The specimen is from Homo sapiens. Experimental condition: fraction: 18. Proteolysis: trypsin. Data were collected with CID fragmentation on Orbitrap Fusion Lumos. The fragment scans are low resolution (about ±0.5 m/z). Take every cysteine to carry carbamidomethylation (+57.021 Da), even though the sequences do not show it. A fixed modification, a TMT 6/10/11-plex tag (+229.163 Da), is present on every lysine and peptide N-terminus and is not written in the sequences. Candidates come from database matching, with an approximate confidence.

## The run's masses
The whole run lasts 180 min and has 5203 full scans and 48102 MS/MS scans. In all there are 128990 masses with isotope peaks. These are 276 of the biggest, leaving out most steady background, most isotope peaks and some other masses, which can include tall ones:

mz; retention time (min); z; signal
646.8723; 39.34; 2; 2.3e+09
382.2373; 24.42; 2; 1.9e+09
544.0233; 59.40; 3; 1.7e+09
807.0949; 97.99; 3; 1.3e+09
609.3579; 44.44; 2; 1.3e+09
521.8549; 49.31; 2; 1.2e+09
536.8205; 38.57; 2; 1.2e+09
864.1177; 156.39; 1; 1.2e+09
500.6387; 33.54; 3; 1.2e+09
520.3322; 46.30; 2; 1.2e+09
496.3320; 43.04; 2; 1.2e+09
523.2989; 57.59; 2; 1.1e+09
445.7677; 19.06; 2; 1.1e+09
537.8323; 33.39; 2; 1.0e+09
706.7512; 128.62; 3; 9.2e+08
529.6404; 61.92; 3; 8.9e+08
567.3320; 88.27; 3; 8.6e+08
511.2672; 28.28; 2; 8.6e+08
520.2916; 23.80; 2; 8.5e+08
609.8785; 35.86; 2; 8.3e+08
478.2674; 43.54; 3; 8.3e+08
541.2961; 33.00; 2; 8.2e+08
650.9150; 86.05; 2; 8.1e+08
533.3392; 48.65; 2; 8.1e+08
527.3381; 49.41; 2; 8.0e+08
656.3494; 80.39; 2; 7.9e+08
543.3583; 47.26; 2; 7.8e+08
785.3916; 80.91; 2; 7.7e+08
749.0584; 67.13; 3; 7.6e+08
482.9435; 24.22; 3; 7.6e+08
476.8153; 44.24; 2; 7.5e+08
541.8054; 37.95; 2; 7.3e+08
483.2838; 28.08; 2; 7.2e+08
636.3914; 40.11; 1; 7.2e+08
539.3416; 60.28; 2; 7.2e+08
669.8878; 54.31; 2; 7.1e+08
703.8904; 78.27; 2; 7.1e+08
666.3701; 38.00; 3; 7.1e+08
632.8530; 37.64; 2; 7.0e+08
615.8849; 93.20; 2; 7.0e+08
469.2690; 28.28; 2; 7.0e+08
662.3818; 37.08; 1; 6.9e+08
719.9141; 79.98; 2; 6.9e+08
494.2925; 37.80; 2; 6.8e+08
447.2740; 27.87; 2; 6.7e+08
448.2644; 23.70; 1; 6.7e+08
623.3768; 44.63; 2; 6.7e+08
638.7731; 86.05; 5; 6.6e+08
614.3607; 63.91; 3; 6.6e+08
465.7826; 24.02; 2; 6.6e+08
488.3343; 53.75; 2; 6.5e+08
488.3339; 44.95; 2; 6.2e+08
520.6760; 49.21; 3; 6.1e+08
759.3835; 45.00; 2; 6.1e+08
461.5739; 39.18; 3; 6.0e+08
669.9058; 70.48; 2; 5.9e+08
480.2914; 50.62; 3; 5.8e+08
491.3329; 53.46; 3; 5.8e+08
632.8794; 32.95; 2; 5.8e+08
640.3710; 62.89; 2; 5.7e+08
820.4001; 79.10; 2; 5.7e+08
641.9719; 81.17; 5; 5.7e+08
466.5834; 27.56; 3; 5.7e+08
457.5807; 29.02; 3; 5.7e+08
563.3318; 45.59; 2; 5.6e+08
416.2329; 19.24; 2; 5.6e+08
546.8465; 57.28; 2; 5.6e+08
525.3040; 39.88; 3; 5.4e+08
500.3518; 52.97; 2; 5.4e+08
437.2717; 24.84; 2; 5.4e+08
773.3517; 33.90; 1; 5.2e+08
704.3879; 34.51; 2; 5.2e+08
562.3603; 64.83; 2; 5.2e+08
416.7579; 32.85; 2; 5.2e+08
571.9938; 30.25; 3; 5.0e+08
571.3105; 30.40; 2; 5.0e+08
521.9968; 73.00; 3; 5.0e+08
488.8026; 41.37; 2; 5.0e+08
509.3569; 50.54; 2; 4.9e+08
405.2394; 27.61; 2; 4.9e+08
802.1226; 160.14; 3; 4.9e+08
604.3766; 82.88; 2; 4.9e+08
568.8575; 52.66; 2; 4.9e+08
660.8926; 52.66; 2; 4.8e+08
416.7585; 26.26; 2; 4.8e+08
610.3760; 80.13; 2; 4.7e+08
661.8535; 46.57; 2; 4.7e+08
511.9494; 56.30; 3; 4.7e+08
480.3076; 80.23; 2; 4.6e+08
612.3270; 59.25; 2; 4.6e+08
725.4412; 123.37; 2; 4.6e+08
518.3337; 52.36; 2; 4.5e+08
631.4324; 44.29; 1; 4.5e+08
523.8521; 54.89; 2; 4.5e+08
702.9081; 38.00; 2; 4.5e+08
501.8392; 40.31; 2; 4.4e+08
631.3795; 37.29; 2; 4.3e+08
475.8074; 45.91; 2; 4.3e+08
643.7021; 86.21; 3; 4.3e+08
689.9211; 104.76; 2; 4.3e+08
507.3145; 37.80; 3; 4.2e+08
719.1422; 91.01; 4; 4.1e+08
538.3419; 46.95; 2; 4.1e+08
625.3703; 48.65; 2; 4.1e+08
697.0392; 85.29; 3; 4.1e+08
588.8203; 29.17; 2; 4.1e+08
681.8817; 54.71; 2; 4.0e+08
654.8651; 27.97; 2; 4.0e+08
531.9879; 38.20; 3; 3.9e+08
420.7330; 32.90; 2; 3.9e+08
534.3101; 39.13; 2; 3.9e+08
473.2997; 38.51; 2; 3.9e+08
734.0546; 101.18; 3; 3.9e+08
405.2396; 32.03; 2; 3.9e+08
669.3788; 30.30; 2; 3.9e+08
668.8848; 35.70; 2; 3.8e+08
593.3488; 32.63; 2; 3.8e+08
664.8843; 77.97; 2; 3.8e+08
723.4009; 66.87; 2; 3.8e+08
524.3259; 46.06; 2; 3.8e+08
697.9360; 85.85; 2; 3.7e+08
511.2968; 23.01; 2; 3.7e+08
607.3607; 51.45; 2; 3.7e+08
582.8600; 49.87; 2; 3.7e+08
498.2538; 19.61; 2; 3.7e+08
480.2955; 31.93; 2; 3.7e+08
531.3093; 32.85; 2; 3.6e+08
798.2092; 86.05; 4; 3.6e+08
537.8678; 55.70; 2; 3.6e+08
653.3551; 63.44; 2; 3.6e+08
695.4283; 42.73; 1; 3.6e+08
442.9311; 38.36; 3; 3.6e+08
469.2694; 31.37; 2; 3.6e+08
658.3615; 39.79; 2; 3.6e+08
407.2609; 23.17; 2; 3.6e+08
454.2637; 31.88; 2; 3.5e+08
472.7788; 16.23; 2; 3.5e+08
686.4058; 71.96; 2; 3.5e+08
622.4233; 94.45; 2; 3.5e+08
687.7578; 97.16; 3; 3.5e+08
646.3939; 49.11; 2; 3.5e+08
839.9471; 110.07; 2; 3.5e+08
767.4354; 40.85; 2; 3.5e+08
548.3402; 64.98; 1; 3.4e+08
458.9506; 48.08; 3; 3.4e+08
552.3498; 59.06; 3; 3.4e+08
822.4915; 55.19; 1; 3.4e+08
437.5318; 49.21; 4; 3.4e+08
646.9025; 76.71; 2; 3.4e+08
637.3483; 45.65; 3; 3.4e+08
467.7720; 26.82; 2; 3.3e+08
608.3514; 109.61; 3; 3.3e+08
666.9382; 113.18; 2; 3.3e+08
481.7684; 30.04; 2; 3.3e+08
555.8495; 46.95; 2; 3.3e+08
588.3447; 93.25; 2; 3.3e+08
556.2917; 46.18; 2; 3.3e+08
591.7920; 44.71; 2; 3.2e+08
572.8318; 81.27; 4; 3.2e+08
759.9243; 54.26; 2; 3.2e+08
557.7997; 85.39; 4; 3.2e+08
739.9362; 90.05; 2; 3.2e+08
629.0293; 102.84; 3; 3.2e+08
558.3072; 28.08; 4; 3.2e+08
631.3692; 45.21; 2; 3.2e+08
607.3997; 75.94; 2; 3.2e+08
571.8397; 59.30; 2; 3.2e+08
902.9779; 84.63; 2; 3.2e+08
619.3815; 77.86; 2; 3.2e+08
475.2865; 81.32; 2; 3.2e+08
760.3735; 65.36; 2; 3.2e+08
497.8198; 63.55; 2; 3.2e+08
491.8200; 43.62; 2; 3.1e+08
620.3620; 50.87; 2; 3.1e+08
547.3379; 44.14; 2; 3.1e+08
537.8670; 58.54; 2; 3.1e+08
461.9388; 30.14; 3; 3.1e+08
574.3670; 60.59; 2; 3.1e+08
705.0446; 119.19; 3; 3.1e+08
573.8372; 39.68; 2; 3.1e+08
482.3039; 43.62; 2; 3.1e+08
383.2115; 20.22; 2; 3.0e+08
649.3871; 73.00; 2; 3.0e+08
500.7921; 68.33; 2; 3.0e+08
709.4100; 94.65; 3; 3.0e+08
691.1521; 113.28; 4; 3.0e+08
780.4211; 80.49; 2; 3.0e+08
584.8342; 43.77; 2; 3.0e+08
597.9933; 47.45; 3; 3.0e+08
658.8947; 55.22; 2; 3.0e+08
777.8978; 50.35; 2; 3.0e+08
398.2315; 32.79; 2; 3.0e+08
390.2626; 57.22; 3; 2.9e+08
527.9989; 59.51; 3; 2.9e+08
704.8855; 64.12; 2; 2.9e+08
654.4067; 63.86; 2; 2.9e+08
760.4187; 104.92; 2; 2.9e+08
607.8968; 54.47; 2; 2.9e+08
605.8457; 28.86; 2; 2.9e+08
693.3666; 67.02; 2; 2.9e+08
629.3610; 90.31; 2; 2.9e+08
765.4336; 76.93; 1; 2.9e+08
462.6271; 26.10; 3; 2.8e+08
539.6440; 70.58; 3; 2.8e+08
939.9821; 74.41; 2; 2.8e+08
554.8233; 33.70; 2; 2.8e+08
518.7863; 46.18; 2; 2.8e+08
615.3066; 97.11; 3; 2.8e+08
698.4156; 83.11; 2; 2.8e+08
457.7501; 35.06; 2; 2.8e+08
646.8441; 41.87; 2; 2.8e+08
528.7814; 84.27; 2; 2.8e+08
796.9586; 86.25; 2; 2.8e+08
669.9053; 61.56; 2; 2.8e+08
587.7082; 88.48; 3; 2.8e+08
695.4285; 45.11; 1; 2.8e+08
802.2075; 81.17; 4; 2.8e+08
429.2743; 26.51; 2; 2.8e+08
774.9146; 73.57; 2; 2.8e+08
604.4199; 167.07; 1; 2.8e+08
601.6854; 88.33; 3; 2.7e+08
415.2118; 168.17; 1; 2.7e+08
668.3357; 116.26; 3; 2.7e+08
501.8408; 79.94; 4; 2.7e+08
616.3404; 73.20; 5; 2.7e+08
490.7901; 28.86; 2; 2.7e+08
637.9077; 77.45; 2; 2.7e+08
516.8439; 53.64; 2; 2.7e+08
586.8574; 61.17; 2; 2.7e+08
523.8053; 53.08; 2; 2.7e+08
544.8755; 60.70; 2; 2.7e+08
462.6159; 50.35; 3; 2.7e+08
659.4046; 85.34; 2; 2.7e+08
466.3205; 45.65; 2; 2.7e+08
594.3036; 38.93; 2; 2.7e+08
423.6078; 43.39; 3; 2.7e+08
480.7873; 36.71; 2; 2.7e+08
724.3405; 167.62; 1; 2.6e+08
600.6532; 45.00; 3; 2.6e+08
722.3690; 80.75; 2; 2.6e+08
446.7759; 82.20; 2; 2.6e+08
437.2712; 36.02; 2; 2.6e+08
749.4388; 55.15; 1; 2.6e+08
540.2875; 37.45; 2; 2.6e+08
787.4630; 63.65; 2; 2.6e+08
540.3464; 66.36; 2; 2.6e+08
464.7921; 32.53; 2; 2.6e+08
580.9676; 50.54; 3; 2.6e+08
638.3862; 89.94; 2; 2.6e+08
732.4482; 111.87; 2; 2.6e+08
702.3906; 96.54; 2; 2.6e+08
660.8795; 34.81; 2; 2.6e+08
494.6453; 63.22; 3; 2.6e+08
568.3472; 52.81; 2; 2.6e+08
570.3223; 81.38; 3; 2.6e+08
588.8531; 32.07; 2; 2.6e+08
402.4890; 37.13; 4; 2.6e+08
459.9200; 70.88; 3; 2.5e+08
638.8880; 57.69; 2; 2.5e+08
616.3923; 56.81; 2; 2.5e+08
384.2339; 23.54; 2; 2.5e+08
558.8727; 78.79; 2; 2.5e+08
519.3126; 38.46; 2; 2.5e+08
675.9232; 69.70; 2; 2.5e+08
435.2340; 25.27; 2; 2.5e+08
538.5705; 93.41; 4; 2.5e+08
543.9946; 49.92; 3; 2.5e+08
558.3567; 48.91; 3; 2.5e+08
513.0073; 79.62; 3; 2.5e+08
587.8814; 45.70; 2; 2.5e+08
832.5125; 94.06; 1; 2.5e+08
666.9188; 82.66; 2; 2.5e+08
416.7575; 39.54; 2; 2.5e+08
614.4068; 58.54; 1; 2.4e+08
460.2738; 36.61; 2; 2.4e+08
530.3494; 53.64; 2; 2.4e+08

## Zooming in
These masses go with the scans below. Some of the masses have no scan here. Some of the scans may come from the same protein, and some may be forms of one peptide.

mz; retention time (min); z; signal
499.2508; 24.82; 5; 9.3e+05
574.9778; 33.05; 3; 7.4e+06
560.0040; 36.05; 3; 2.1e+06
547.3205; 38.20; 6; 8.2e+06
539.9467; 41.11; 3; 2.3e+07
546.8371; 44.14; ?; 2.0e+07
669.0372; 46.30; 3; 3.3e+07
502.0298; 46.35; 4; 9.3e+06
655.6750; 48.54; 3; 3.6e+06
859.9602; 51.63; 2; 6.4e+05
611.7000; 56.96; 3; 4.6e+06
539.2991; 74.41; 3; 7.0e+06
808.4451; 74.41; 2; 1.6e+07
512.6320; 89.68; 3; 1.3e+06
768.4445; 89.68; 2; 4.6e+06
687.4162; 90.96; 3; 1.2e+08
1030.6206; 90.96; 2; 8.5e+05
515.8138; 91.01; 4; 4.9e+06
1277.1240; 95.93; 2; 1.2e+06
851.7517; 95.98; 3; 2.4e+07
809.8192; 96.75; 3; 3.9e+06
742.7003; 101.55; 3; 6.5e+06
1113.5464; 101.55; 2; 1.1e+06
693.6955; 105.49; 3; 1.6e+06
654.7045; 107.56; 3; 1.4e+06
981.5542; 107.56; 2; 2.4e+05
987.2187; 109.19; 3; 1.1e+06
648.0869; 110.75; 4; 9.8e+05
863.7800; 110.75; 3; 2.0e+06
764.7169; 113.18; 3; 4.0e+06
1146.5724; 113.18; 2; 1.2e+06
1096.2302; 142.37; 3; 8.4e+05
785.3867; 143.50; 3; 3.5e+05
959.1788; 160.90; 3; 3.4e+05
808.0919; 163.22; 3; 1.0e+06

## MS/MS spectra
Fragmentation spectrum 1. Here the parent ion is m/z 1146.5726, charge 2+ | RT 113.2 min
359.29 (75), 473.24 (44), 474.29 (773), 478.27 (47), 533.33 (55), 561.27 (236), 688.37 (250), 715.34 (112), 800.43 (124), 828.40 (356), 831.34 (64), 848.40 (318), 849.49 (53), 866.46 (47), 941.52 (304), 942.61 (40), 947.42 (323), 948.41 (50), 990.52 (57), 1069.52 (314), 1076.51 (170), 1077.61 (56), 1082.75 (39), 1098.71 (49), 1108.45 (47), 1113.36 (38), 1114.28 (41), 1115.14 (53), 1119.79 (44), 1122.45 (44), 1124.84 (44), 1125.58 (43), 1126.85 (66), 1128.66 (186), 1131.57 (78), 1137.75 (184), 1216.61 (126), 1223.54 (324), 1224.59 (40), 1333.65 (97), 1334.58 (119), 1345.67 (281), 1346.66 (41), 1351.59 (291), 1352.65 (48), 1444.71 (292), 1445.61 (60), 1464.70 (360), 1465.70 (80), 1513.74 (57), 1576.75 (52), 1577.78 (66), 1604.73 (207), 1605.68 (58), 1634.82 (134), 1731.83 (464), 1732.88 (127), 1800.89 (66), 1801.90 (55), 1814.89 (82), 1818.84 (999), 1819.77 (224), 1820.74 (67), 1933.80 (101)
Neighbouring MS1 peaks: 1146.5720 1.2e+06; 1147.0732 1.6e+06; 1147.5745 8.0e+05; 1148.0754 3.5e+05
Fragment matches:
478.27	y4
688.37	y6
848.40	y7
947.42	y8
1076.51	y9
1223.54	y10
1351.59	y11
1464.70	y12
1577.78	y13
1634.82	y14
1731.83	y15
866.46	y15 2+
1818.84	y16
1933.80	y17
359.29	b1
474.29	b2
561.27	b3
715.34	b5
828.40	b6
941.52	b7
1069.52	b8
1216.61	b9
1345.67	b10
1444.71	b11
1604.73	b12
1814.89	b14
831.34	y7-NH3
1333.65	y11-H2O
1334.58	y11-NH3
1800.89	y16-H2O
533.33	a3
800.43	a6
1576.75	a12
1137.75	parent-H2O 2+
849.49	y7 isotope
942.61	b7 isotope
948.41	y8 isotope
1077.61	y9 isotope
1224.59	y10 isotope
1346.66	b10 isotope
1352.65	y11 isotope
1445.61	b11 isotope
1465.70	y12 isotope
1605.68	b12 isotope
1732.88	y15 isotope
1819.77	y16 isotope
First choice: EDSPGLLQFEVCPLSESR
Confidence: high
Source protein: Mediator of RNA polymerase II transcription subunit 1 (MED1, Q15648)

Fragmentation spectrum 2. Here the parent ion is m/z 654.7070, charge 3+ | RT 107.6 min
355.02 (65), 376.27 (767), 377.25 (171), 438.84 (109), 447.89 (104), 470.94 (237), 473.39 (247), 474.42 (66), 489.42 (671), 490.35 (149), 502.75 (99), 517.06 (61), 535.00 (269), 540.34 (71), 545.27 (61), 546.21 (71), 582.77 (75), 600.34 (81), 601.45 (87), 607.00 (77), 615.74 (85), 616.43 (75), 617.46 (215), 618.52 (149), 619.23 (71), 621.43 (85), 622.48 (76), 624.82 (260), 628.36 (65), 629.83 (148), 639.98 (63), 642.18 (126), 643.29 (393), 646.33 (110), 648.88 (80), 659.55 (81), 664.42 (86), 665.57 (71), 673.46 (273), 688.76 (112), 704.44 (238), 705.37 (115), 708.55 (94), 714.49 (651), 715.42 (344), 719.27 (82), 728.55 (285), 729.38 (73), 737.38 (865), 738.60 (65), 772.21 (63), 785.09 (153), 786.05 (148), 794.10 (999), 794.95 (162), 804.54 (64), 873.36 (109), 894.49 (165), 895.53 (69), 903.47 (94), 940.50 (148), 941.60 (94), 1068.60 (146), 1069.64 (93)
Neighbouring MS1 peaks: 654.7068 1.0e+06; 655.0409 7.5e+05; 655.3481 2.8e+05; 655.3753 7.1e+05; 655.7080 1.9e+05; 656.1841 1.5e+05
Fragment matches:
376.27	y1
489.42	y2
617.46	y3
704.44	y4
894.49	y5
447.89	y5 2+
624.82	y8 2+
600.34	b4
714.49	b5
940.50	b7
470.94	b7 2+
1068.60	b8
535.00	b8 2+
629.83	b9 2+
737.38	b11 2+
794.10	b12 2+
664.42	b10-H2O 2+
728.55	b11-H2O 2+
785.09	b12-H2O 2+
377.25	y1 isotope
490.35	y2 isotope
705.37	y4 isotope
715.42	b5 isotope
895.53	y5 isotope
941.60	b7 isotope
1069.64	b8 isotope
First choice: GISLNPEQW(kyn)SQLK
Confidence: fairly high
Source protein: Activated RNA polymerase II transcriptional coactivator p15 (SUB1, P53999)

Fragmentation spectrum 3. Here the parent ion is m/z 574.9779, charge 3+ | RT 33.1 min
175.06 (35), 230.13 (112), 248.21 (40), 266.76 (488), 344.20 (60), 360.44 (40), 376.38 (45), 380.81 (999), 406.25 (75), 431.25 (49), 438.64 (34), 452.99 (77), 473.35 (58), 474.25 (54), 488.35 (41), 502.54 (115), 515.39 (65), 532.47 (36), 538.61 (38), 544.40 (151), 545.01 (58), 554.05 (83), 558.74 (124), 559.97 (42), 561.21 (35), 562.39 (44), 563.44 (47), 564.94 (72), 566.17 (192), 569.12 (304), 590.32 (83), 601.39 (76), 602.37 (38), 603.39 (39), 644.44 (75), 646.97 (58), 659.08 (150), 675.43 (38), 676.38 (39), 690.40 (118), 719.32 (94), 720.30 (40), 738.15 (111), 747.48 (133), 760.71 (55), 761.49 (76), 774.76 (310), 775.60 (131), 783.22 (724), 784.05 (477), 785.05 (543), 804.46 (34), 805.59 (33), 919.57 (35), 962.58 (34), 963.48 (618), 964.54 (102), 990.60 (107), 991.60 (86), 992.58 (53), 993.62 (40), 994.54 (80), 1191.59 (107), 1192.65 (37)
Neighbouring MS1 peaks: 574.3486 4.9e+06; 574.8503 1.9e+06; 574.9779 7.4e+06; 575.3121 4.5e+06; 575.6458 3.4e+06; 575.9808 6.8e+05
Fragment matches:
175.06	y1
532.47	y2
266.76	y2 2+
760.71	y4
962.58	y6
590.32	y8 2+
646.97	y9 2+
690.40	y10 2+
344.20	b1
431.25	b2
544.40	b3
601.39	b4
761.49	b5
963.48	b7
1191.59	b9
774.76	b10 2+
515.39	y2-NH3
644.44	y3-NH3
380.81	y4 2+ or b5 2+
569.12	parent-H2O 3+
602.37	b4 isotope
964.54	b7 isotope
1192.65	b9 isotope
First choice: NSIGCSDVEKR
Confidence: high
Source protein: PAX3- and PAX7-binding protein 1 (PAXBP1, Q9Y5B6)

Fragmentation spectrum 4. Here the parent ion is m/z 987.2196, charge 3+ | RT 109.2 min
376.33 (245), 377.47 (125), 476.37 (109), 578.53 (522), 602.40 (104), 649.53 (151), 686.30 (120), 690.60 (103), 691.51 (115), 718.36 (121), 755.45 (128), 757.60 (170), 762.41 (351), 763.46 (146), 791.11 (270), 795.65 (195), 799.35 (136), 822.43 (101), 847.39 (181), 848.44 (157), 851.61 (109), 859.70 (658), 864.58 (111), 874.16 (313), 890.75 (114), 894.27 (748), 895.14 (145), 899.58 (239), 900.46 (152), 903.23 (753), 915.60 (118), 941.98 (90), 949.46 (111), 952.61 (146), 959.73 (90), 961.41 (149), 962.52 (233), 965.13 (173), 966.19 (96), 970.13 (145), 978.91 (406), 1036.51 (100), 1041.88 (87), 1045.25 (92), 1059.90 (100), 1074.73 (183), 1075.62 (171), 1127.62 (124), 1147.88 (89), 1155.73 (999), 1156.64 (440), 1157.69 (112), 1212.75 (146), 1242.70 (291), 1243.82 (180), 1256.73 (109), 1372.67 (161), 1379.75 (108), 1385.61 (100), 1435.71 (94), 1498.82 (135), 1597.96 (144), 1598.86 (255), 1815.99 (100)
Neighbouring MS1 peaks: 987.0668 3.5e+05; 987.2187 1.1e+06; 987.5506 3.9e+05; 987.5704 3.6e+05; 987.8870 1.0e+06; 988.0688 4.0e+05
Fragment matches:
376.33	y1
649.53	y3
762.41	y4
890.75	y5
961.41	y6
1155.73	y8
578.53	y8 2+
1242.70	y9
791.11	y12 2+
962.52	y15 2+
822.43	b5
1036.51	b7
1379.75	b10
690.60	b10 2+
795.65	b12 2+
859.70	b13 2+
903.23	b14 2+
691.51	b4-H2O
894.27	b14-H2O 2+
763.46	y4 isotope
1156.64	y8 isotope
1243.82	y9 isotope
First choice: HLQTITLDNNPLQSPPAQICIK
Confidence: high
Source protein: DISP complex protein LRCH3 (LRCH3, Q96II8)

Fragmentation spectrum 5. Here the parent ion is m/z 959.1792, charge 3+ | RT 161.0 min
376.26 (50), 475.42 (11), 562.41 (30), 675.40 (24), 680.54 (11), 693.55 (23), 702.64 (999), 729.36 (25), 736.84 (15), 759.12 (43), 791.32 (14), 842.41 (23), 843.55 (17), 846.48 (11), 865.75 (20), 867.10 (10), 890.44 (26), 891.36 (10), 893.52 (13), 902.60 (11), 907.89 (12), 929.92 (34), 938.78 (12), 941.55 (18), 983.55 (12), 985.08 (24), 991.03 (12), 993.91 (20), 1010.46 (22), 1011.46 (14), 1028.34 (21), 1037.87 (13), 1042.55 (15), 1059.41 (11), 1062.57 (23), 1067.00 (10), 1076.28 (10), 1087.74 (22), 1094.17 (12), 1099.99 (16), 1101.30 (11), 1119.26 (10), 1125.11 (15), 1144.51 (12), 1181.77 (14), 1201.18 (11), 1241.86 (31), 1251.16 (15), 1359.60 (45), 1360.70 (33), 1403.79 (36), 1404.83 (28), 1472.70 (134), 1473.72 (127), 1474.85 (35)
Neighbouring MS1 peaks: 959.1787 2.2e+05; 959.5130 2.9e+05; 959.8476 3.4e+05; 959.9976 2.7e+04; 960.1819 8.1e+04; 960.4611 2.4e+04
Fragment matches: none made
First choice: unknown

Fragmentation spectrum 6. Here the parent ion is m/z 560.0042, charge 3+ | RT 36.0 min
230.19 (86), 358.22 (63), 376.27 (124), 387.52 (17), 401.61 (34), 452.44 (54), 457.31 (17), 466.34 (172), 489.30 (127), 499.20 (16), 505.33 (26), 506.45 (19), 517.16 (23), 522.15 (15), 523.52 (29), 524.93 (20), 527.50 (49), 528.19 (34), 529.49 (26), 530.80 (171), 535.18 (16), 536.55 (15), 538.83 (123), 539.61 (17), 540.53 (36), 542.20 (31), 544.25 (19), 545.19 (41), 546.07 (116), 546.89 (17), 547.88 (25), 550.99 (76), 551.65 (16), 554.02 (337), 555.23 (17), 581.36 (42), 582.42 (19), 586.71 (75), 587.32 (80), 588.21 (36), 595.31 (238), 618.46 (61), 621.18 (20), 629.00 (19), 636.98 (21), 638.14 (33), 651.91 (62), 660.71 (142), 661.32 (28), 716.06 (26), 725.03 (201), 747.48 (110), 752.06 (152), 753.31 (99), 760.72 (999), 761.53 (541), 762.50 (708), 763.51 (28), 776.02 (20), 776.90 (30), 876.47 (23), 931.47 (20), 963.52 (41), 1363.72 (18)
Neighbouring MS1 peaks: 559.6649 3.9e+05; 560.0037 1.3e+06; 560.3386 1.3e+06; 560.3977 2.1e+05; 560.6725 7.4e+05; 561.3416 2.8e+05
Fragment matches:
376.27	y1
489.30	y2
618.46	y3
747.48	y4
876.47	y5
963.52	y6
660.71	y7 2+
931.47	b4
466.34	b4 2+
530.80	b5 2+
595.31	b6 2+
554.02	parent-H2O 3+
First choice: QKSEEELK
Confidence: high
Source protein: Small kinetochore-associated protein (KNSTRN, Q9Y448)

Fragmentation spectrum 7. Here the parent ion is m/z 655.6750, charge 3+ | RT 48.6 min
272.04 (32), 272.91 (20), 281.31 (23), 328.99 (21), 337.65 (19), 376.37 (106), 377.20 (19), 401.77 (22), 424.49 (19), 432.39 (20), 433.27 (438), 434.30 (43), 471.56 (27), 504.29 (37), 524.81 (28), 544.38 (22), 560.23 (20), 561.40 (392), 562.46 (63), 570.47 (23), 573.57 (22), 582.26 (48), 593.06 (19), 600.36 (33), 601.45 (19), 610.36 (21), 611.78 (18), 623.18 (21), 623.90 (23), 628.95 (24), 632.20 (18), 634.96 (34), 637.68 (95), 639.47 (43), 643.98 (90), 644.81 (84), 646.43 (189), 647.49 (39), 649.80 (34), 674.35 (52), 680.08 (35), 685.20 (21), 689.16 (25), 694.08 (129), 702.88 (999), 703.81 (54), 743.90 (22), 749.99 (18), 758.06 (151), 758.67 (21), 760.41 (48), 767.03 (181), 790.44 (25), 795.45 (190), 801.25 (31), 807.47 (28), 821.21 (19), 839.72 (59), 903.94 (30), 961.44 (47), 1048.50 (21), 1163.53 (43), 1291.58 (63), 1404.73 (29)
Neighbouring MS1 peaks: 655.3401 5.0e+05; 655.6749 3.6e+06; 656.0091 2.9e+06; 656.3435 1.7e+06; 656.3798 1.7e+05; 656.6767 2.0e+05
Fragment matches:
376.37	y1
433.27	y2
561.40	y3
281.31	y3 2+
401.77	y5 2+
600.36	b3
760.41	b4
961.44	b6
1048.50	b7
524.81	b7 2+
1163.53	b8
1291.58	b9
646.43	b9 2+
1404.73	b10
702.88	b10 2+
767.03	b11 2+
795.45	b12 2+
544.38	y3-NH3
694.08	b10-H2O 2+
758.06	b11-H2O 2+
637.68	b9-H2O 2+ or b9-NH3 2+
377.20	y1 isotope
434.30	y2 isotope
562.46	y3 isotope
First choice: LQECSNSDQLQGK
Confidence: high
Source protein: Protein kintoun (DNAAF2, Q9NVR5)

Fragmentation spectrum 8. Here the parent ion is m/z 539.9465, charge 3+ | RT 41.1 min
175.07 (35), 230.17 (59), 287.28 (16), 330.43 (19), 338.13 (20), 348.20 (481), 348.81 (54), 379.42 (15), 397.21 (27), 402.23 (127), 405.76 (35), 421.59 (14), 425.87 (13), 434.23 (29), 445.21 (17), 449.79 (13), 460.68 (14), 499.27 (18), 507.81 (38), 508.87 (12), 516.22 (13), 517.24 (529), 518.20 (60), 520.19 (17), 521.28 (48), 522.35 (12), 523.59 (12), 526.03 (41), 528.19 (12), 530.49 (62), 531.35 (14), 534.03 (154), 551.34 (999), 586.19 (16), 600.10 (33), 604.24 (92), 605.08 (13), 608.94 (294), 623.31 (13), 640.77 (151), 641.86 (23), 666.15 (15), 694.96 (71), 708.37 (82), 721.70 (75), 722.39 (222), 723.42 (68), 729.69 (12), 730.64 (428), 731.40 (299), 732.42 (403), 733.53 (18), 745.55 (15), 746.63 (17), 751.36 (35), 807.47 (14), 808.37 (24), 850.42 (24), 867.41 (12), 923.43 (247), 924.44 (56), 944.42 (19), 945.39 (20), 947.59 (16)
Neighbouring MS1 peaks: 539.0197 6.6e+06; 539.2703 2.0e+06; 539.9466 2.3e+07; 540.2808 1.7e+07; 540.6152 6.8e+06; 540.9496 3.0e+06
Fragment matches:
175.07	y1
348.20	y3 2+
405.76	y4 2+
434.23	y5 2+
507.81	y6 2+
551.34	y7 2+
608.94	y8 2+
402.23	b2
517.24	b3
604.24	b4
751.36	b5
808.37	b6
923.43	b7
640.77	b8 2+
722.39	b9 2+
850.42	y5-NH3
534.03	parent-H2O 3+
518.20	b3 isotope
605.08	b4 isotope
924.44	b7 isotope
First choice: GDDSFGDKYR
Confidence: high
Source protein: Eukaryotic translation initiation factor 4B (EIF4B, P23588)

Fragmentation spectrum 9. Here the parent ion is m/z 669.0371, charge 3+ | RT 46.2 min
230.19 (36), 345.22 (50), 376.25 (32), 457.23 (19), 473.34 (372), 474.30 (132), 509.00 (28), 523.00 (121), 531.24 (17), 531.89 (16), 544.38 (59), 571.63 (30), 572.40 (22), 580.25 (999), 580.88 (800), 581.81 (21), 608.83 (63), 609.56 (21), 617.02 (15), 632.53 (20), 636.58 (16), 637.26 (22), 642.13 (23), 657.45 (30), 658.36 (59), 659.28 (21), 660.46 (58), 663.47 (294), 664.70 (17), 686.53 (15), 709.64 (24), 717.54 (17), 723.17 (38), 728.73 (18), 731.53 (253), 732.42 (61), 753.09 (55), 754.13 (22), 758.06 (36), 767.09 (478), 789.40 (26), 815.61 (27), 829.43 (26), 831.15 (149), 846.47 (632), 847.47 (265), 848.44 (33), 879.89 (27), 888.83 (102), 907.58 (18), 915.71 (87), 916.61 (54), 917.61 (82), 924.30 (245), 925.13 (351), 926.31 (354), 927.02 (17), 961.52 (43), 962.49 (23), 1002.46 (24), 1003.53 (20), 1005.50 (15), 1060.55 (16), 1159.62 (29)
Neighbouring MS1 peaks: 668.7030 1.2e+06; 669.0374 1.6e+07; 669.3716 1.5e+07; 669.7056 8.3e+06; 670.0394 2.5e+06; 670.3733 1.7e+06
Fragment matches:
376.25	y1
473.34	y2
544.38	y3
658.36	y4
789.40	y5
846.47	y6
961.52	y7
1060.55	y8
709.64	y9 2+
831.15	y11 2+
345.22	b1
523.00	b5 2+
1159.62	b6
580.25	b6 2+
608.83	b7 2+
731.53	b9 2+
767.09	b10 2+
815.61	b11 2+
829.43	y6-NH3
917.61	a4
663.47	parent-H2O 3+
659.28	y4 isotope
847.47	y6 isotope
962.49	y7 isotope
First choice: DENKVDGMNAPK
Confidence: high
Source protein: Eukaryotic translation initiation factor 4B (EIF4B, P23588)

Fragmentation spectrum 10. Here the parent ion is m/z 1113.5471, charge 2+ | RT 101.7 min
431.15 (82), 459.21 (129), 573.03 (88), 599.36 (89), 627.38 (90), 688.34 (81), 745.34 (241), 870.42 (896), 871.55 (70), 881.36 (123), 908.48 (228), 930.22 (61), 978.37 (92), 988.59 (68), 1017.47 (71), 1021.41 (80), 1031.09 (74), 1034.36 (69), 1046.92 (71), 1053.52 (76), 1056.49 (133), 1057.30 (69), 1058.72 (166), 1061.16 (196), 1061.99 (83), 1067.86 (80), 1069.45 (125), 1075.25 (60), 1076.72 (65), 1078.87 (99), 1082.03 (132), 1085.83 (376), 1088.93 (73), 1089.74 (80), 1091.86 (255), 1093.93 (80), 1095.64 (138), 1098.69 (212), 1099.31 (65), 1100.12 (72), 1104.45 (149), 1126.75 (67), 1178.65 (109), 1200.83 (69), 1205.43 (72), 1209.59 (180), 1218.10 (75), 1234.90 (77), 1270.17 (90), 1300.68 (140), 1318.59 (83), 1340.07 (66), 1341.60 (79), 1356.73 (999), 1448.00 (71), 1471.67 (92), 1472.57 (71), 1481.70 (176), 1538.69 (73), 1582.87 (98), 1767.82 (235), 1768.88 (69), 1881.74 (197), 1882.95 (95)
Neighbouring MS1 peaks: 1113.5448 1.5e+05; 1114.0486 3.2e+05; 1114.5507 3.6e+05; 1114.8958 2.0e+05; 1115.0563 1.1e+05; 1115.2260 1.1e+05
Fragment matches:
688.34	y6
745.34	y7
908.48	y8
1021.41	y9
1209.59	y11
1356.73	y12
1471.67	y13
1767.82	y16
1881.74	y17
459.21	b2
627.38	b4
870.42	b6
1017.47	b7
1104.45	b8
1205.43	b9
1318.59	b10
1481.70	b11
1538.69	b12
1300.68	b10-H2O
431.15	a2
599.36	a4
871.55	b6 isotope
1472.57	y13 isotope
1768.88	y16 isotope
First choice: DNPAQDFSTLYGSSPLER
Confidence: high
Source protein: Mediator of RNA polymerase II transcription subunit 1 (MED1, Q15648)

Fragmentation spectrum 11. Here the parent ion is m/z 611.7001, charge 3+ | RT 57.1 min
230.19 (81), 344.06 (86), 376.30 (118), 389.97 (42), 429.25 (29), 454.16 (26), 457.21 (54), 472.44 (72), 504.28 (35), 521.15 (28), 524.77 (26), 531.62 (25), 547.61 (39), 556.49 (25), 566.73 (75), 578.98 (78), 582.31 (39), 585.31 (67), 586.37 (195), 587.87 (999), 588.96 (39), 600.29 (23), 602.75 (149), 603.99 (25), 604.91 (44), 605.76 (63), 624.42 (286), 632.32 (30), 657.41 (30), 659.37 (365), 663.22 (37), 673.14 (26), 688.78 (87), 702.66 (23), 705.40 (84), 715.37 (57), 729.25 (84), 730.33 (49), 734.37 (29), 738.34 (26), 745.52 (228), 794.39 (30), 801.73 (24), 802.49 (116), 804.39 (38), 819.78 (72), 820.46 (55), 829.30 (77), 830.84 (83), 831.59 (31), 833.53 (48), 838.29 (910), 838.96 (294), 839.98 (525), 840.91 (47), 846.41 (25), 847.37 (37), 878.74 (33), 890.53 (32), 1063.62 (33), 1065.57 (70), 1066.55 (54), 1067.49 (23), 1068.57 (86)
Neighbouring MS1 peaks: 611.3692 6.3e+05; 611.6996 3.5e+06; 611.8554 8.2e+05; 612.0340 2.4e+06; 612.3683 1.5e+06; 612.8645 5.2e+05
Fragment matches:
376.30	y1
586.37	y3
587.87	y6 2+
688.78	y8 2+
745.52	y9 2+
344.06	b1
457.21	b2
659.37	b4
890.53	b6
624.42	b7 2+
729.25	b9 2+
429.25	a2
First choice: NLSDACKPLK
Confidence: high
Source protein: Histone-lysine N-methyltransferase NSD2 (NSD2, O96028)

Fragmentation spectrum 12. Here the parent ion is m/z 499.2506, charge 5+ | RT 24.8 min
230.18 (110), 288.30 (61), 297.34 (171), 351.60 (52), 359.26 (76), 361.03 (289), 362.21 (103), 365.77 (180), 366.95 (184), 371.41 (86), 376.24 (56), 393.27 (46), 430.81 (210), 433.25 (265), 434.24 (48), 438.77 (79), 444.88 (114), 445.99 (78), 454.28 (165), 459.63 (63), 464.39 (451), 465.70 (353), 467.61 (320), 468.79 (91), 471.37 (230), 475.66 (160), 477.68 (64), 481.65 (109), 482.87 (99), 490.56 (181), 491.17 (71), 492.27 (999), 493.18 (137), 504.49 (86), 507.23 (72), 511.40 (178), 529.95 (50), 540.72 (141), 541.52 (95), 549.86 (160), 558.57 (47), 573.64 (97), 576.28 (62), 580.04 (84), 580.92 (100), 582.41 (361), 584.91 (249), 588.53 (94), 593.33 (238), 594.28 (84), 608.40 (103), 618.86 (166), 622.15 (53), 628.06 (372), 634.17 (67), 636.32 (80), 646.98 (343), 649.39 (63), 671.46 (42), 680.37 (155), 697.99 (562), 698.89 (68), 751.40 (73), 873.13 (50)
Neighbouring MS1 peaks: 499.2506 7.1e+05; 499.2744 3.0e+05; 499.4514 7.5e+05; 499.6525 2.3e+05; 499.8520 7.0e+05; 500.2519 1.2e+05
Fragment matches:
376.24	y1
433.25	y2
593.33	y3
297.34	y3 2+
365.77	y4 2+
649.39	y8 2+
697.99	y9 2+
465.70	y9 3+
584.91	y10 3+
646.98	y12 3+
454.28	b2
371.41	b5 2+
588.53	b11 3+
359.26	y1-NH3
576.28	y3-NH3
680.37	b8 2+ or y13 3+
434.24	y2 isotope
First choice: SHTGEKPYECDHCGK
Confidence: high
Source protein: Zinc finger protein 177 (ZNF177, Q13360) (or a close relative)

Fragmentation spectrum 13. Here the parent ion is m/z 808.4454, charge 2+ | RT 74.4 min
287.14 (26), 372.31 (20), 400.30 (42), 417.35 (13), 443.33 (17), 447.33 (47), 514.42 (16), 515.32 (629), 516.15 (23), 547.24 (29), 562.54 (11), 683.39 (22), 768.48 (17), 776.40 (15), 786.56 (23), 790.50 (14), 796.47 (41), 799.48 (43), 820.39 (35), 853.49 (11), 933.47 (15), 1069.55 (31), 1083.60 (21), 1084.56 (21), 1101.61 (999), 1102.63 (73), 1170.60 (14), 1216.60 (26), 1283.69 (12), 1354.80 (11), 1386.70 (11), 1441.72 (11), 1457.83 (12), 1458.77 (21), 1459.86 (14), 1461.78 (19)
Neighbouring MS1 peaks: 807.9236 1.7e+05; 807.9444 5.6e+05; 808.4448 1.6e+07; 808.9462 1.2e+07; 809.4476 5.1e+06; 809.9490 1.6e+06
Fragment matches:
547.24	y5
820.39	y8
1101.61	y11
1216.60	y12
287.14	b1
400.30	b2
515.32	b3
683.39	b5
796.47	b6
853.49	b7
1069.55	b9
1170.60	b10
1283.69	b11
1354.80	b12
1441.72	b13
1083.60	y11-H2O
372.31	a2
799.48	parent-H2O 2+
516.15	b3 isotope
1102.63	y11 isotope
First choice: GLDPALGSETLASR
Confidence: high
Source protein: Small kinetochore-associated protein (KNSTRN, Q9Y448)

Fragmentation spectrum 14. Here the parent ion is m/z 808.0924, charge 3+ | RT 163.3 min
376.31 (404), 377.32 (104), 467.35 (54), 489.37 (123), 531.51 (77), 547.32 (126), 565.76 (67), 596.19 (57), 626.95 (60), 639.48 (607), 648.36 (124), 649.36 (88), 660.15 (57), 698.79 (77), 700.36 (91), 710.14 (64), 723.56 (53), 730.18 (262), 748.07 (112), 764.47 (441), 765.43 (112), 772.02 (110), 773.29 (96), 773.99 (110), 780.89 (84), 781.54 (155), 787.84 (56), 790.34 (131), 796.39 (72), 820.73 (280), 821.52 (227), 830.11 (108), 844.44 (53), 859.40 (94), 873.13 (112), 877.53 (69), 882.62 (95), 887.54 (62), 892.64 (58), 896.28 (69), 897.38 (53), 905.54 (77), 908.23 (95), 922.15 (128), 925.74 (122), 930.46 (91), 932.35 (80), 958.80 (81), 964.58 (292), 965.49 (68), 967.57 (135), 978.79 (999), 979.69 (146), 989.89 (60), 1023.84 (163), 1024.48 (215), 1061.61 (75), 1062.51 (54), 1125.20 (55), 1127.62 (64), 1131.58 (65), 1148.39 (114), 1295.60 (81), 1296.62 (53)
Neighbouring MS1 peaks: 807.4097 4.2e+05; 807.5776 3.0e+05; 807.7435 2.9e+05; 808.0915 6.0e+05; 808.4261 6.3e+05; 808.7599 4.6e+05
Fragment matches:
376.31	y1
489.37	y2
764.47	y4
877.53	y5
964.58	y6
1127.62	y7
1061.61	b7
1295.60	b9
648.36	b9 2+
730.18	b10 2+
773.29	b11 2+
830.11	b12 2+
887.54	b13 2+
967.57	b14 2+
1024.48	b15 2+
639.48	b9-H2O 2+
377.32	y1 isotope
765.43	y4 isotope
965.49	y6 isotope
1062.51	b7 isotope
1296.62	b9 isotope
First choice: VFEDVLESFYSIDCIK
Confidence: high
Source protein: PAX3- and PAX7-binding protein 1 (PAXBP1, Q9Y5B6)

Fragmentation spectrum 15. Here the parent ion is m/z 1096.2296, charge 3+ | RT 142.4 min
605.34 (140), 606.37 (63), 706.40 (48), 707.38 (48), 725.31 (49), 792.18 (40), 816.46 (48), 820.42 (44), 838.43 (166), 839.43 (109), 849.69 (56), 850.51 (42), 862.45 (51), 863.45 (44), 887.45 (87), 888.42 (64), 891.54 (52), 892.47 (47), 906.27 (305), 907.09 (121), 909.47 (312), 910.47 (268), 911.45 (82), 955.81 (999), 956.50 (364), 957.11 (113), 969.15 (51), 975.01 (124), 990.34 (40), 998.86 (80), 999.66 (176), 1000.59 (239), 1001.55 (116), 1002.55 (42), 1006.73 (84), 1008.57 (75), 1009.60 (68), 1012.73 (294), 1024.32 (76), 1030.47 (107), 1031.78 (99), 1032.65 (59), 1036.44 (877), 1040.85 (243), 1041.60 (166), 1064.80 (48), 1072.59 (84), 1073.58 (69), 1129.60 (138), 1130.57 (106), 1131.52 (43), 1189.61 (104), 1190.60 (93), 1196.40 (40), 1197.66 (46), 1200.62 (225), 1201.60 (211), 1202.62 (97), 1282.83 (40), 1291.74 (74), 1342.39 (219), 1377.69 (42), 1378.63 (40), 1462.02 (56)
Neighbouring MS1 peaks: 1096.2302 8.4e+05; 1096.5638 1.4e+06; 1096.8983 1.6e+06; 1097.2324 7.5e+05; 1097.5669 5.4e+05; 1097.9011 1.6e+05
Fragment matches:
605.34	y6
706.40	y7
1189.61	y12
1377.69	y14
816.46	b5
887.45	b6
1000.59	b7
1129.60	b8
1200.62	b9
906.27	b15 2+
955.81	b16 2+
1072.59	y11-H2O
606.37	y6 isotope
1001.55	b7 isotope
1073.58	y11-H2O isotope
1130.57	b8 isotope
1190.60	y12 isotope
1201.60	b9 isotope
1378.63	y14 isotope
First choice: CGQQLAIEAPVDADLVSTVPESATPAALAY
Confidence: fairly high
Source protein: Amidophosphoribosyltransferase (PPAT, Q06203)

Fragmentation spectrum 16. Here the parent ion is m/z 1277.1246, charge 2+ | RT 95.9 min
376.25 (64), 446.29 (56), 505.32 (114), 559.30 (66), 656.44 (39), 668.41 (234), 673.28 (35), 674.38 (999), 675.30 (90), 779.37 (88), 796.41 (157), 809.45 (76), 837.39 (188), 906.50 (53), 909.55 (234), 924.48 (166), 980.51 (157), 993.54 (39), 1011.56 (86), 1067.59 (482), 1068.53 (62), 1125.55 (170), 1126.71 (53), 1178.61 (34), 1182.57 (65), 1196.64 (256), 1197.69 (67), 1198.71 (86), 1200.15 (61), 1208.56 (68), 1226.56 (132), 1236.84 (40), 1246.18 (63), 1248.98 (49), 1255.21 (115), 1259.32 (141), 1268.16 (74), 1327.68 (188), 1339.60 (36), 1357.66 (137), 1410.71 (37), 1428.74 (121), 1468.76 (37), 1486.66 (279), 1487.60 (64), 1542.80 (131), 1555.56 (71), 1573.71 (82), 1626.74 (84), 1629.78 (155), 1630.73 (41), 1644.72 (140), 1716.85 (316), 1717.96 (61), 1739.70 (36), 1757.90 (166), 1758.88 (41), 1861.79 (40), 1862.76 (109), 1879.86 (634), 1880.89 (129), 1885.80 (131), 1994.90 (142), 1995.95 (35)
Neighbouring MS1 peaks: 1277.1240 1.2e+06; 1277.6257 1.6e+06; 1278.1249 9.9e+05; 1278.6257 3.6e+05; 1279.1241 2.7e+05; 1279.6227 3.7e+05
Fragment matches:
376.25	y1
505.32	y2
668.41	y3
796.41	y4
909.55	y5
980.51	y6
1067.59	y7
1196.64	y8
1327.68	y9
1428.74	y10
1542.80	y11
1629.78	y12
1716.85	y13
1879.86	y14
1994.90	y15
446.29	b2
559.30	b3
674.38	b4
837.39	b5
924.48	b6
1011.56	b7
1125.55	b8
1226.56	b9
1357.66	b10
1486.66	b11
1573.71	b12
1644.72	b13
1757.90	b14
1885.80	b15
779.37	y4-NH3
1178.61	y8-H2O
1410.71	y10-H2O
1861.79	y14-H2O
656.44	b4-H2O
906.50	b6-H2O
993.54	b7-H2O
1208.56	b9-H2O
1339.60	b10-H2O
1468.76	b11-H2O
1555.56	b12-H2O
1626.74	b13-H2O
1739.70	b14-H2O
809.45	a5
1268.16	parent-H2O 2+
675.30	b4 isotope
1068.53	y7 isotope
1126.71	b8 isotope
1197.69	y8 isotope
1487.60	b11 isotope
1630.73	y12 isotope
1717.96	y13 isotope
1758.88	b14 isotope
1880.89	y14 isotope
1995.95	y15 isotope
First choice: DTLDYSSNTMESALQYEK
Confidence: high
Source protein: Cysteine--tRNA ligase, cytoplasmic (CARS1, P49589)

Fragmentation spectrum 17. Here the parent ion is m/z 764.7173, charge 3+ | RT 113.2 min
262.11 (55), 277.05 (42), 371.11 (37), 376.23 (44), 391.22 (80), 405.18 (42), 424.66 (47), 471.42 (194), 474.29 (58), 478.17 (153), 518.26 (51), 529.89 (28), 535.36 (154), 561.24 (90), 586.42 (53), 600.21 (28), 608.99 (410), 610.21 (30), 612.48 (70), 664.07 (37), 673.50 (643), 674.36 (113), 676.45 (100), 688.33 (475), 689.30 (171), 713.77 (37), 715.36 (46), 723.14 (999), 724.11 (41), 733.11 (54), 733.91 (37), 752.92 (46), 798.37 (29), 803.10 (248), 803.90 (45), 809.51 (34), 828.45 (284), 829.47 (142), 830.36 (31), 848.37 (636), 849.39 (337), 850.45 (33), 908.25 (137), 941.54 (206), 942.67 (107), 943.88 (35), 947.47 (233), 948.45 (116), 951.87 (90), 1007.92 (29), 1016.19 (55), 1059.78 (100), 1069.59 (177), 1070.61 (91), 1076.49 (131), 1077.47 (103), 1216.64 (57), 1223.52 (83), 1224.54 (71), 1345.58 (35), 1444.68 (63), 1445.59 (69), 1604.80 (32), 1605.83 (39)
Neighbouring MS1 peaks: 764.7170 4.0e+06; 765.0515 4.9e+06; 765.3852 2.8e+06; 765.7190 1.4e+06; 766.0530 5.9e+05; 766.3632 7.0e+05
Same neutral mass as scan 1, in a different charge state and at about the same time. Recurring here: scan 1's b11, b12, y4, y6, y7, y8, y9 and y10.
Fragment matches:
262.11	y2
391.22	y3
478.17	y4
688.33	y6
848.37	y7
424.66	y7 2+
947.47	y8
1076.49	y9
1223.52	y10
612.48	y10 2+
676.45	y11 2+
733.11	y12 2+
561.24	b3
715.36	b5
828.45	b6
941.54	b7
471.42	b7 2+
1069.59	b8
535.36	b8 2+
1216.64	b9
608.99	b9 2+
1345.58	b10
673.50	b10 2+
1444.68	b11
723.14	b11 2+
1604.80	b12
803.10	b12 2+
908.25	b14 2+
951.87	b15 2+
1016.19	b16 2+
1059.78	b17 2+
529.89	y9-H2O 2+
689.30	y6 isotope
829.47	b6 isotope
849.39	y7 isotope
942.67	b7 isotope
948.45	y8 isotope
1070.61	b8 isotope
1077.47	y9 isotope
1224.54	y10 isotope
1445.59	b11 isotope
1605.83	b12 isotope
First choice: EDSPGLLQFEVCPLSESR
Confidence: high
Source protein: Mediator of RNA polymerase II transcription subunit 1 (MED1, Q15648)

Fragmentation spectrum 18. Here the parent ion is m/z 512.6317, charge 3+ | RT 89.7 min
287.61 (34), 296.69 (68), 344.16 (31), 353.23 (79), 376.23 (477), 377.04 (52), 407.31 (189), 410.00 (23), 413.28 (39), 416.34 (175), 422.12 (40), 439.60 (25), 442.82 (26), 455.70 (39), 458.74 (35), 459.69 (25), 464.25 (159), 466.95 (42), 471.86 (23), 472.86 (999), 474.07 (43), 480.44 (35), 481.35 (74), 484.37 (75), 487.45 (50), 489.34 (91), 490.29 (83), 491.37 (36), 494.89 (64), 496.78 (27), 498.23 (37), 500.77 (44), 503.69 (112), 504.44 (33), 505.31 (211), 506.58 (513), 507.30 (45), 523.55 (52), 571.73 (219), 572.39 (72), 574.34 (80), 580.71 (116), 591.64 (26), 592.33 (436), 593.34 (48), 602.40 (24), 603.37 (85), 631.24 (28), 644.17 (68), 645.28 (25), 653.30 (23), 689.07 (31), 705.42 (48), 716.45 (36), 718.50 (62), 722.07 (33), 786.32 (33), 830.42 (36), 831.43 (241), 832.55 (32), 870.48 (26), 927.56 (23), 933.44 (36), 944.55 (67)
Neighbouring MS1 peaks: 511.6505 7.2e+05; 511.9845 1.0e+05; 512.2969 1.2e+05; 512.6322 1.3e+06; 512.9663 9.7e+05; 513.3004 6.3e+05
Fragment matches:
376.23	y1
505.31	y2
592.33	y3
705.42	y4
353.23	y4 2+
631.24	b3
831.43	b5
416.34	b5 2+
944.55	b6
472.86	b6 2+
580.71	b8 2+
574.34	y3-H2O
407.31	b5-H2O 2+
571.73	b8-H2O 2+
603.37	a3
464.25	b6-H2O 2+ or b6-NH3 2+
506.58	parent-H2O 3+
377.04	y1 isotope
593.34	y3 isotope
832.55	b5 isotope
First choice: SQWSLLSEK
Confidence: high
Source protein: Histone-lysine N-methyltransferase NSD2 (NSD2, O96028)

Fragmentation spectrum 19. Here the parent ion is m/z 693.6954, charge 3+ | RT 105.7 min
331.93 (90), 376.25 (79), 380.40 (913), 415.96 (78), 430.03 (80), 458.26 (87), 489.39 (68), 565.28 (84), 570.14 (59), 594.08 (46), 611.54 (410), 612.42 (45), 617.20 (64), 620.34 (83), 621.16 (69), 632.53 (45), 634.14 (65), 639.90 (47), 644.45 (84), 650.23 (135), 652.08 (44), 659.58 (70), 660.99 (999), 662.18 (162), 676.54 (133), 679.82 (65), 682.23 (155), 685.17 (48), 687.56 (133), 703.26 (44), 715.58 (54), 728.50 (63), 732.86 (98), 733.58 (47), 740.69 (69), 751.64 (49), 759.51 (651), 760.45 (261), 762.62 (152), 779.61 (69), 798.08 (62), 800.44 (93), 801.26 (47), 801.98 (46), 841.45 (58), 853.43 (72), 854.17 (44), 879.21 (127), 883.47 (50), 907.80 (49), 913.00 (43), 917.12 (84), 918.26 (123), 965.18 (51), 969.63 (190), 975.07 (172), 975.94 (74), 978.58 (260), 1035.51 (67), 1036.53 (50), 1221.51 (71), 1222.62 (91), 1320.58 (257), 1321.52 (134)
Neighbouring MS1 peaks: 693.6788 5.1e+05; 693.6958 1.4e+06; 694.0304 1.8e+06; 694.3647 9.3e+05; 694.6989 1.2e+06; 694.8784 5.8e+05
Fragment matches:
565.28	y5
331.93	y6 2+
759.51	y7
380.40	y7 2+
458.26	b2
1035.51	b7
1221.51	b8
611.54	b8 2+
1320.58	b9
660.99	b9 2+
841.45	y8-NH3
687.56	parent-H2O 3+
760.45	y7 isotope
1036.53	b7 isotope
1321.52	b9 isotope
First choice: DLYPDSDWVPPPPPVR
Confidence: fairly high
Source protein: RNA-binding protein 15 (RBM15, Q96T37)

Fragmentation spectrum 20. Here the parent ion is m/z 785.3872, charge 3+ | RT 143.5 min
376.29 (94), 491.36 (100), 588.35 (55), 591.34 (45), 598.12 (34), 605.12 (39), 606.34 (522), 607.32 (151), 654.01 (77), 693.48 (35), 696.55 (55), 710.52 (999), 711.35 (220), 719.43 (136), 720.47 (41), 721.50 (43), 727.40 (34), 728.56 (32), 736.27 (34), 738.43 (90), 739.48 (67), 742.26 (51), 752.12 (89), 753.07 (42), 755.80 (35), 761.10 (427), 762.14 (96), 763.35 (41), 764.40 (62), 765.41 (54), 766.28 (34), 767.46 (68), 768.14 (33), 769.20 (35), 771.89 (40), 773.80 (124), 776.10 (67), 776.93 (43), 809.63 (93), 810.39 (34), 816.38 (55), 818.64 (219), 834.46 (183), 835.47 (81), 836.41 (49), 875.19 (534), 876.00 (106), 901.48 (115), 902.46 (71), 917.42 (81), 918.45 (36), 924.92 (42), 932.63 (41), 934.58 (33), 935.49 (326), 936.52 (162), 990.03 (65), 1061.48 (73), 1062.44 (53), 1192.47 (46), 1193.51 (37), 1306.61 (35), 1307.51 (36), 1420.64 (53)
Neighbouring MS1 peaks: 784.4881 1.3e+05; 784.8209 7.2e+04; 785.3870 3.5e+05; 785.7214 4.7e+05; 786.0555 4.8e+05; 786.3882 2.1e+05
Fragment matches:
376.29	y1
491.36	y2
606.34	y3
719.43	y4
834.46	y5
935.49	y6
727.40	y10 2+
591.34	b3
738.43	b4
901.48	b5
1061.48	b6
1192.47	b7
1306.61	b8
710.52	b9 2+
761.10	b10 2+
818.64	b11 2+
875.19	b12 2+
816.38	y5-H2O
917.42	y6-H2O
752.12	b10-H2O 2+
607.32	y3 isotope
835.47	y5 isotope
902.46	b5 isotope
936.52	y6 isotope
1062.44	b6 isotope
1193.51	b7 isotope
1307.51	b8 isotope
First choice: FDVFYCMNITDIDDK
Confidence: high
Source protein: Cysteine--tRNA ligase, cytoplasmic (CARS1, P49589)

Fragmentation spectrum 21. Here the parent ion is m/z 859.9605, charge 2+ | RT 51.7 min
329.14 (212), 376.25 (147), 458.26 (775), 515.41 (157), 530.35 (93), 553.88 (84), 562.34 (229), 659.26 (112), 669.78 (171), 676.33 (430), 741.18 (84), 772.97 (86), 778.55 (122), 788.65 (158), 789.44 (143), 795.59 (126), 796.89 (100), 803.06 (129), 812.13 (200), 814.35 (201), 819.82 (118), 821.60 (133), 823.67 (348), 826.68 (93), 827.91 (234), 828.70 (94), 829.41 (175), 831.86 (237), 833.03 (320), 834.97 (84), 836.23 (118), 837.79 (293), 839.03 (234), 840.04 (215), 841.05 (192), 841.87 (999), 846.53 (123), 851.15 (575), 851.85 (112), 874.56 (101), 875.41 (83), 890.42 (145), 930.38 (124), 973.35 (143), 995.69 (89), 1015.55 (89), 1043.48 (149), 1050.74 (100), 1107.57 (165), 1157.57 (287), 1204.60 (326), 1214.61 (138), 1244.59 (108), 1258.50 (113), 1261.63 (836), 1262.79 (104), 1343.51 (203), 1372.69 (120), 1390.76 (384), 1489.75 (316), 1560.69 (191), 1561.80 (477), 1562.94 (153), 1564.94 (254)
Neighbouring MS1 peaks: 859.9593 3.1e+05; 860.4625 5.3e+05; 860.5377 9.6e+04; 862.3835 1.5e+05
Fragment matches:
376.25	y1
562.34	y3
676.33	y4
789.44	y5
890.42	y6
1107.57	y8
1204.60	y9
1261.63	y10
1390.76	y11
329.14	b1
458.26	b2
515.41	b3
829.41	b6
930.38	b7
1043.48	b8
1157.57	b9
1214.61	b10
1343.51	b11
1244.59	y10-NH3
1372.69	y11-H2O
1015.55	a8
851.15	parent-H2O 2+
1262.79	y10 isotope
First choice: VEGPGCTLNGEK
Confidence: high
Source protein: Endonuclease 8-like 3 (NEIL3, Q8TAT5)

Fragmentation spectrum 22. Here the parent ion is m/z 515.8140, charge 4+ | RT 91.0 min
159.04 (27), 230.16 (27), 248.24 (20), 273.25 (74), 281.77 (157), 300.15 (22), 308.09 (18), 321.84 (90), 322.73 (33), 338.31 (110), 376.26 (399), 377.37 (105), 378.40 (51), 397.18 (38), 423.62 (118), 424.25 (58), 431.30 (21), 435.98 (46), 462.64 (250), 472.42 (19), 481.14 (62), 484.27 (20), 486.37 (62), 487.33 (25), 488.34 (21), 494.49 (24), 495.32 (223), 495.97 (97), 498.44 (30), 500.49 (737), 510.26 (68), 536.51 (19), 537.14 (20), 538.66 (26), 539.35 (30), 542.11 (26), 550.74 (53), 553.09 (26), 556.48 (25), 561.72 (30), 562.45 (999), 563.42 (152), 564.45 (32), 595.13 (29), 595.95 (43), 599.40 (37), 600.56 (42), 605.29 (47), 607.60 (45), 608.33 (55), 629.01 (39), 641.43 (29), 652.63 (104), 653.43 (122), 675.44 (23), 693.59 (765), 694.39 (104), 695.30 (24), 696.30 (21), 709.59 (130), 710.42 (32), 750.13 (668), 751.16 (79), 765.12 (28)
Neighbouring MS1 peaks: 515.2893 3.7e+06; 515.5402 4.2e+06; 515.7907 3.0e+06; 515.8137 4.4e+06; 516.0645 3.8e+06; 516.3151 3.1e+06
Fragment matches:
376.26	y1
562.45	y2
281.77	y2 2+
675.44	y3
338.31	y3 2+
495.32	b5 2+
693.59	b9 2+
750.13	b10 2+
159.04	immonium W
377.37	y1 isotope
563.42	y2 isotope
First choice: TATEKPLGELWK
Confidence: high
Source protein: Thymidylate kinase (DTYMK, P23919)

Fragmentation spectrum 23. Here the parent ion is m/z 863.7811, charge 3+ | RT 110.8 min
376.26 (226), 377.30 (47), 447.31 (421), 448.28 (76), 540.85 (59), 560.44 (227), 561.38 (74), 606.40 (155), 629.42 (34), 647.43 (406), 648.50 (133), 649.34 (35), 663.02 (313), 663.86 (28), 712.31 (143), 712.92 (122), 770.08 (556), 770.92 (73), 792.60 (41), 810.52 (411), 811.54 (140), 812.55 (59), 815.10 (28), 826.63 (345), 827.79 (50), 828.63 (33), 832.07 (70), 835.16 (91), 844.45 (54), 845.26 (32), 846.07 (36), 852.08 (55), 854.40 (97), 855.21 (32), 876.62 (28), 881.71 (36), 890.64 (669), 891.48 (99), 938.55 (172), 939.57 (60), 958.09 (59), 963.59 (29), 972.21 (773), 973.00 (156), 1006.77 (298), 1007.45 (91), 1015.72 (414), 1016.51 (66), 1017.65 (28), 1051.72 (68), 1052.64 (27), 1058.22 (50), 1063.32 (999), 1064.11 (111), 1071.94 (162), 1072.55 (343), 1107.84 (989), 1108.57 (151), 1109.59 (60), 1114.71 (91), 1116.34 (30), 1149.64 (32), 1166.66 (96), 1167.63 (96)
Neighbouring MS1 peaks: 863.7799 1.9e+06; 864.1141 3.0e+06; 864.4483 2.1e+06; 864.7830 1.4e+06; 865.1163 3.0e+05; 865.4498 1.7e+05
Fragment matches:
376.26	y1
447.31	y2
560.44	y3
647.43	y4
810.52	y5
938.55	y6
1051.72	y7
1166.66	y8
854.40	b5
540.85	b7 2+
606.40	b8 2+
663.02	b9 2+
712.31	b10 2+
770.08	b11 2+
826.63	b12 2+
890.64	b13 2+
972.21	b14 2+
1015.72	b15 2+
1071.94	b16 2+
1107.84	b17 2+
629.42	y4-H2O
1149.64	y8-NH3
377.30	y1 isotope
448.28	y2 isotope
561.38	y3 isotope
648.50	y4 isotope
811.54	y5 isotope
855.21	b5 isotope
939.57	y6 isotope
1052.64	y7 isotope
First choice: EHENDPEMLVDLQYSLAK
Confidence: high
Source protein: Dedicator of cytokinesis protein 9 (DOCK9, Q9BZ29)

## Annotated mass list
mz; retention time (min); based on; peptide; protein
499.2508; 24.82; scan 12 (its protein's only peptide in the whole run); SHTGEKPYECDHCGK; ZNF177 (or a close relative) (rests on one peptide)
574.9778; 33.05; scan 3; NSIGCSDVEKR; PAXBP1
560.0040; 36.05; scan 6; QKSEEELK; KNSTRN
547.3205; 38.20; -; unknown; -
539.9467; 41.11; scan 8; GDDSFGDKYR; EIF4B
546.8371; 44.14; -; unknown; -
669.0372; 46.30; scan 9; DENKVDGMNAPK; EIF4B
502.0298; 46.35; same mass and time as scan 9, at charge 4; DENKVDGMNAPK; EIF4B
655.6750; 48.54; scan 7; LQECSNSDQLQGK; DNAAF2
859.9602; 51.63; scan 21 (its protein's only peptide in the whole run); VEGPGCTLNGEK; NEIL3 (rests on one peptide)
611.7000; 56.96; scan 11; NLSDACKPLK; NSD2
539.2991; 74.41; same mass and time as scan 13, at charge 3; GLDPALGSETLASR; KNSTRN
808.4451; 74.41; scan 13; GLDPALGSETLASR; KNSTRN
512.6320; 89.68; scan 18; SQWSLLSEK; NSD2
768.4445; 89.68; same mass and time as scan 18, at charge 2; SQWSLLSEK; NSD2
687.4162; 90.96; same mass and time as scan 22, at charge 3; TATEKPLGELWK; DTYMK
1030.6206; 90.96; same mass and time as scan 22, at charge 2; TATEKPLGELWK; DTYMK
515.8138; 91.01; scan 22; TATEKPLGELWK; DTYMK
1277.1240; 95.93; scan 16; DTLDYSSNTMESALQYEK; CARS1
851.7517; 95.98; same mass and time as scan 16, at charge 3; DTLDYSSNTMESALQYEK; CARS1
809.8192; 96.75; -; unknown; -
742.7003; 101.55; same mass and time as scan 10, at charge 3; DNPAQDFSTLYGSSPLER; MED1
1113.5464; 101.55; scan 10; DNPAQDFSTLYGSSPLER; MED1
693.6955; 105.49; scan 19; DLYPDSDWVPPPPPVR; RBM15
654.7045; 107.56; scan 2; GISLNPEQW(kyn)SQLK; SUB1
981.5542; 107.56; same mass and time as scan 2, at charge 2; GISLNPEQW(kyn)SQLK; SUB1
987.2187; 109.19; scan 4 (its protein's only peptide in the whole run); HLQTITLDNNPLQSPPAQICIK; LRCH3 (rests on one peptide)
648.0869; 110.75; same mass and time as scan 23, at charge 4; EHENDPEMLVDLQYSLAK; DOCK9
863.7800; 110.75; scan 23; EHENDPEMLVDLQYSLAK; DOCK9
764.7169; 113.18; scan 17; EDSPGLLQFEVCPLSESR; MED1
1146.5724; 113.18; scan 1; EDSPGLLQFEVCPLSESR; MED1
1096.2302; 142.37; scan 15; CGQQLAIEAPVDADLVSTVPESATPAALAY; PPAT
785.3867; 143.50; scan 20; FDVFYCMNITDIDDK; CARS1
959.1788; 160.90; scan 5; unknown; -
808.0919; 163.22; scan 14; VFEDVLESFYSIDCIK; PAXBP1

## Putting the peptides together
- Scans 1, 10 and 17: 2 peptides of Mediator of RNA polymerase II transcription subunit 1 (MED1, Q15648). These scans cover residues 432-449 and 651-668 of its 1581 residues.
- Scans 3 and 14: 2 peptides of PAX3- and PAX7-binding protein 1 (PAXBP1, Q9Y5B6). These scans cover residues 584-599 and 866-876 of its 917 residues.
- Scans 6 and 13: 2 peptides of Small kinetochore-associated protein (KNSTRN, Q9Y448). These scans cover residues 169-176 and 225-238 of its 316 residues.
- Scans 8 and 9: 2 peptides of Eukaryotic translation initiation factor 4B (EIF4B, P23588). These scans cover residues 216-225 and 526-537 of its 611 residues.
- Scans 11 and 18: 2 peptides of Histone-lysine N-methyltransferase NSD2 (NSD2, O96028). These scans cover residues 489-497 and 589-598 of its 1365 residues.
- Scans 16 and 20: 2 peptides of Cysteine--tRNA ligase, cytoplasmic (CARS1, P49589). These scans cover residues 87-101 and 440-457 of its 748 residues.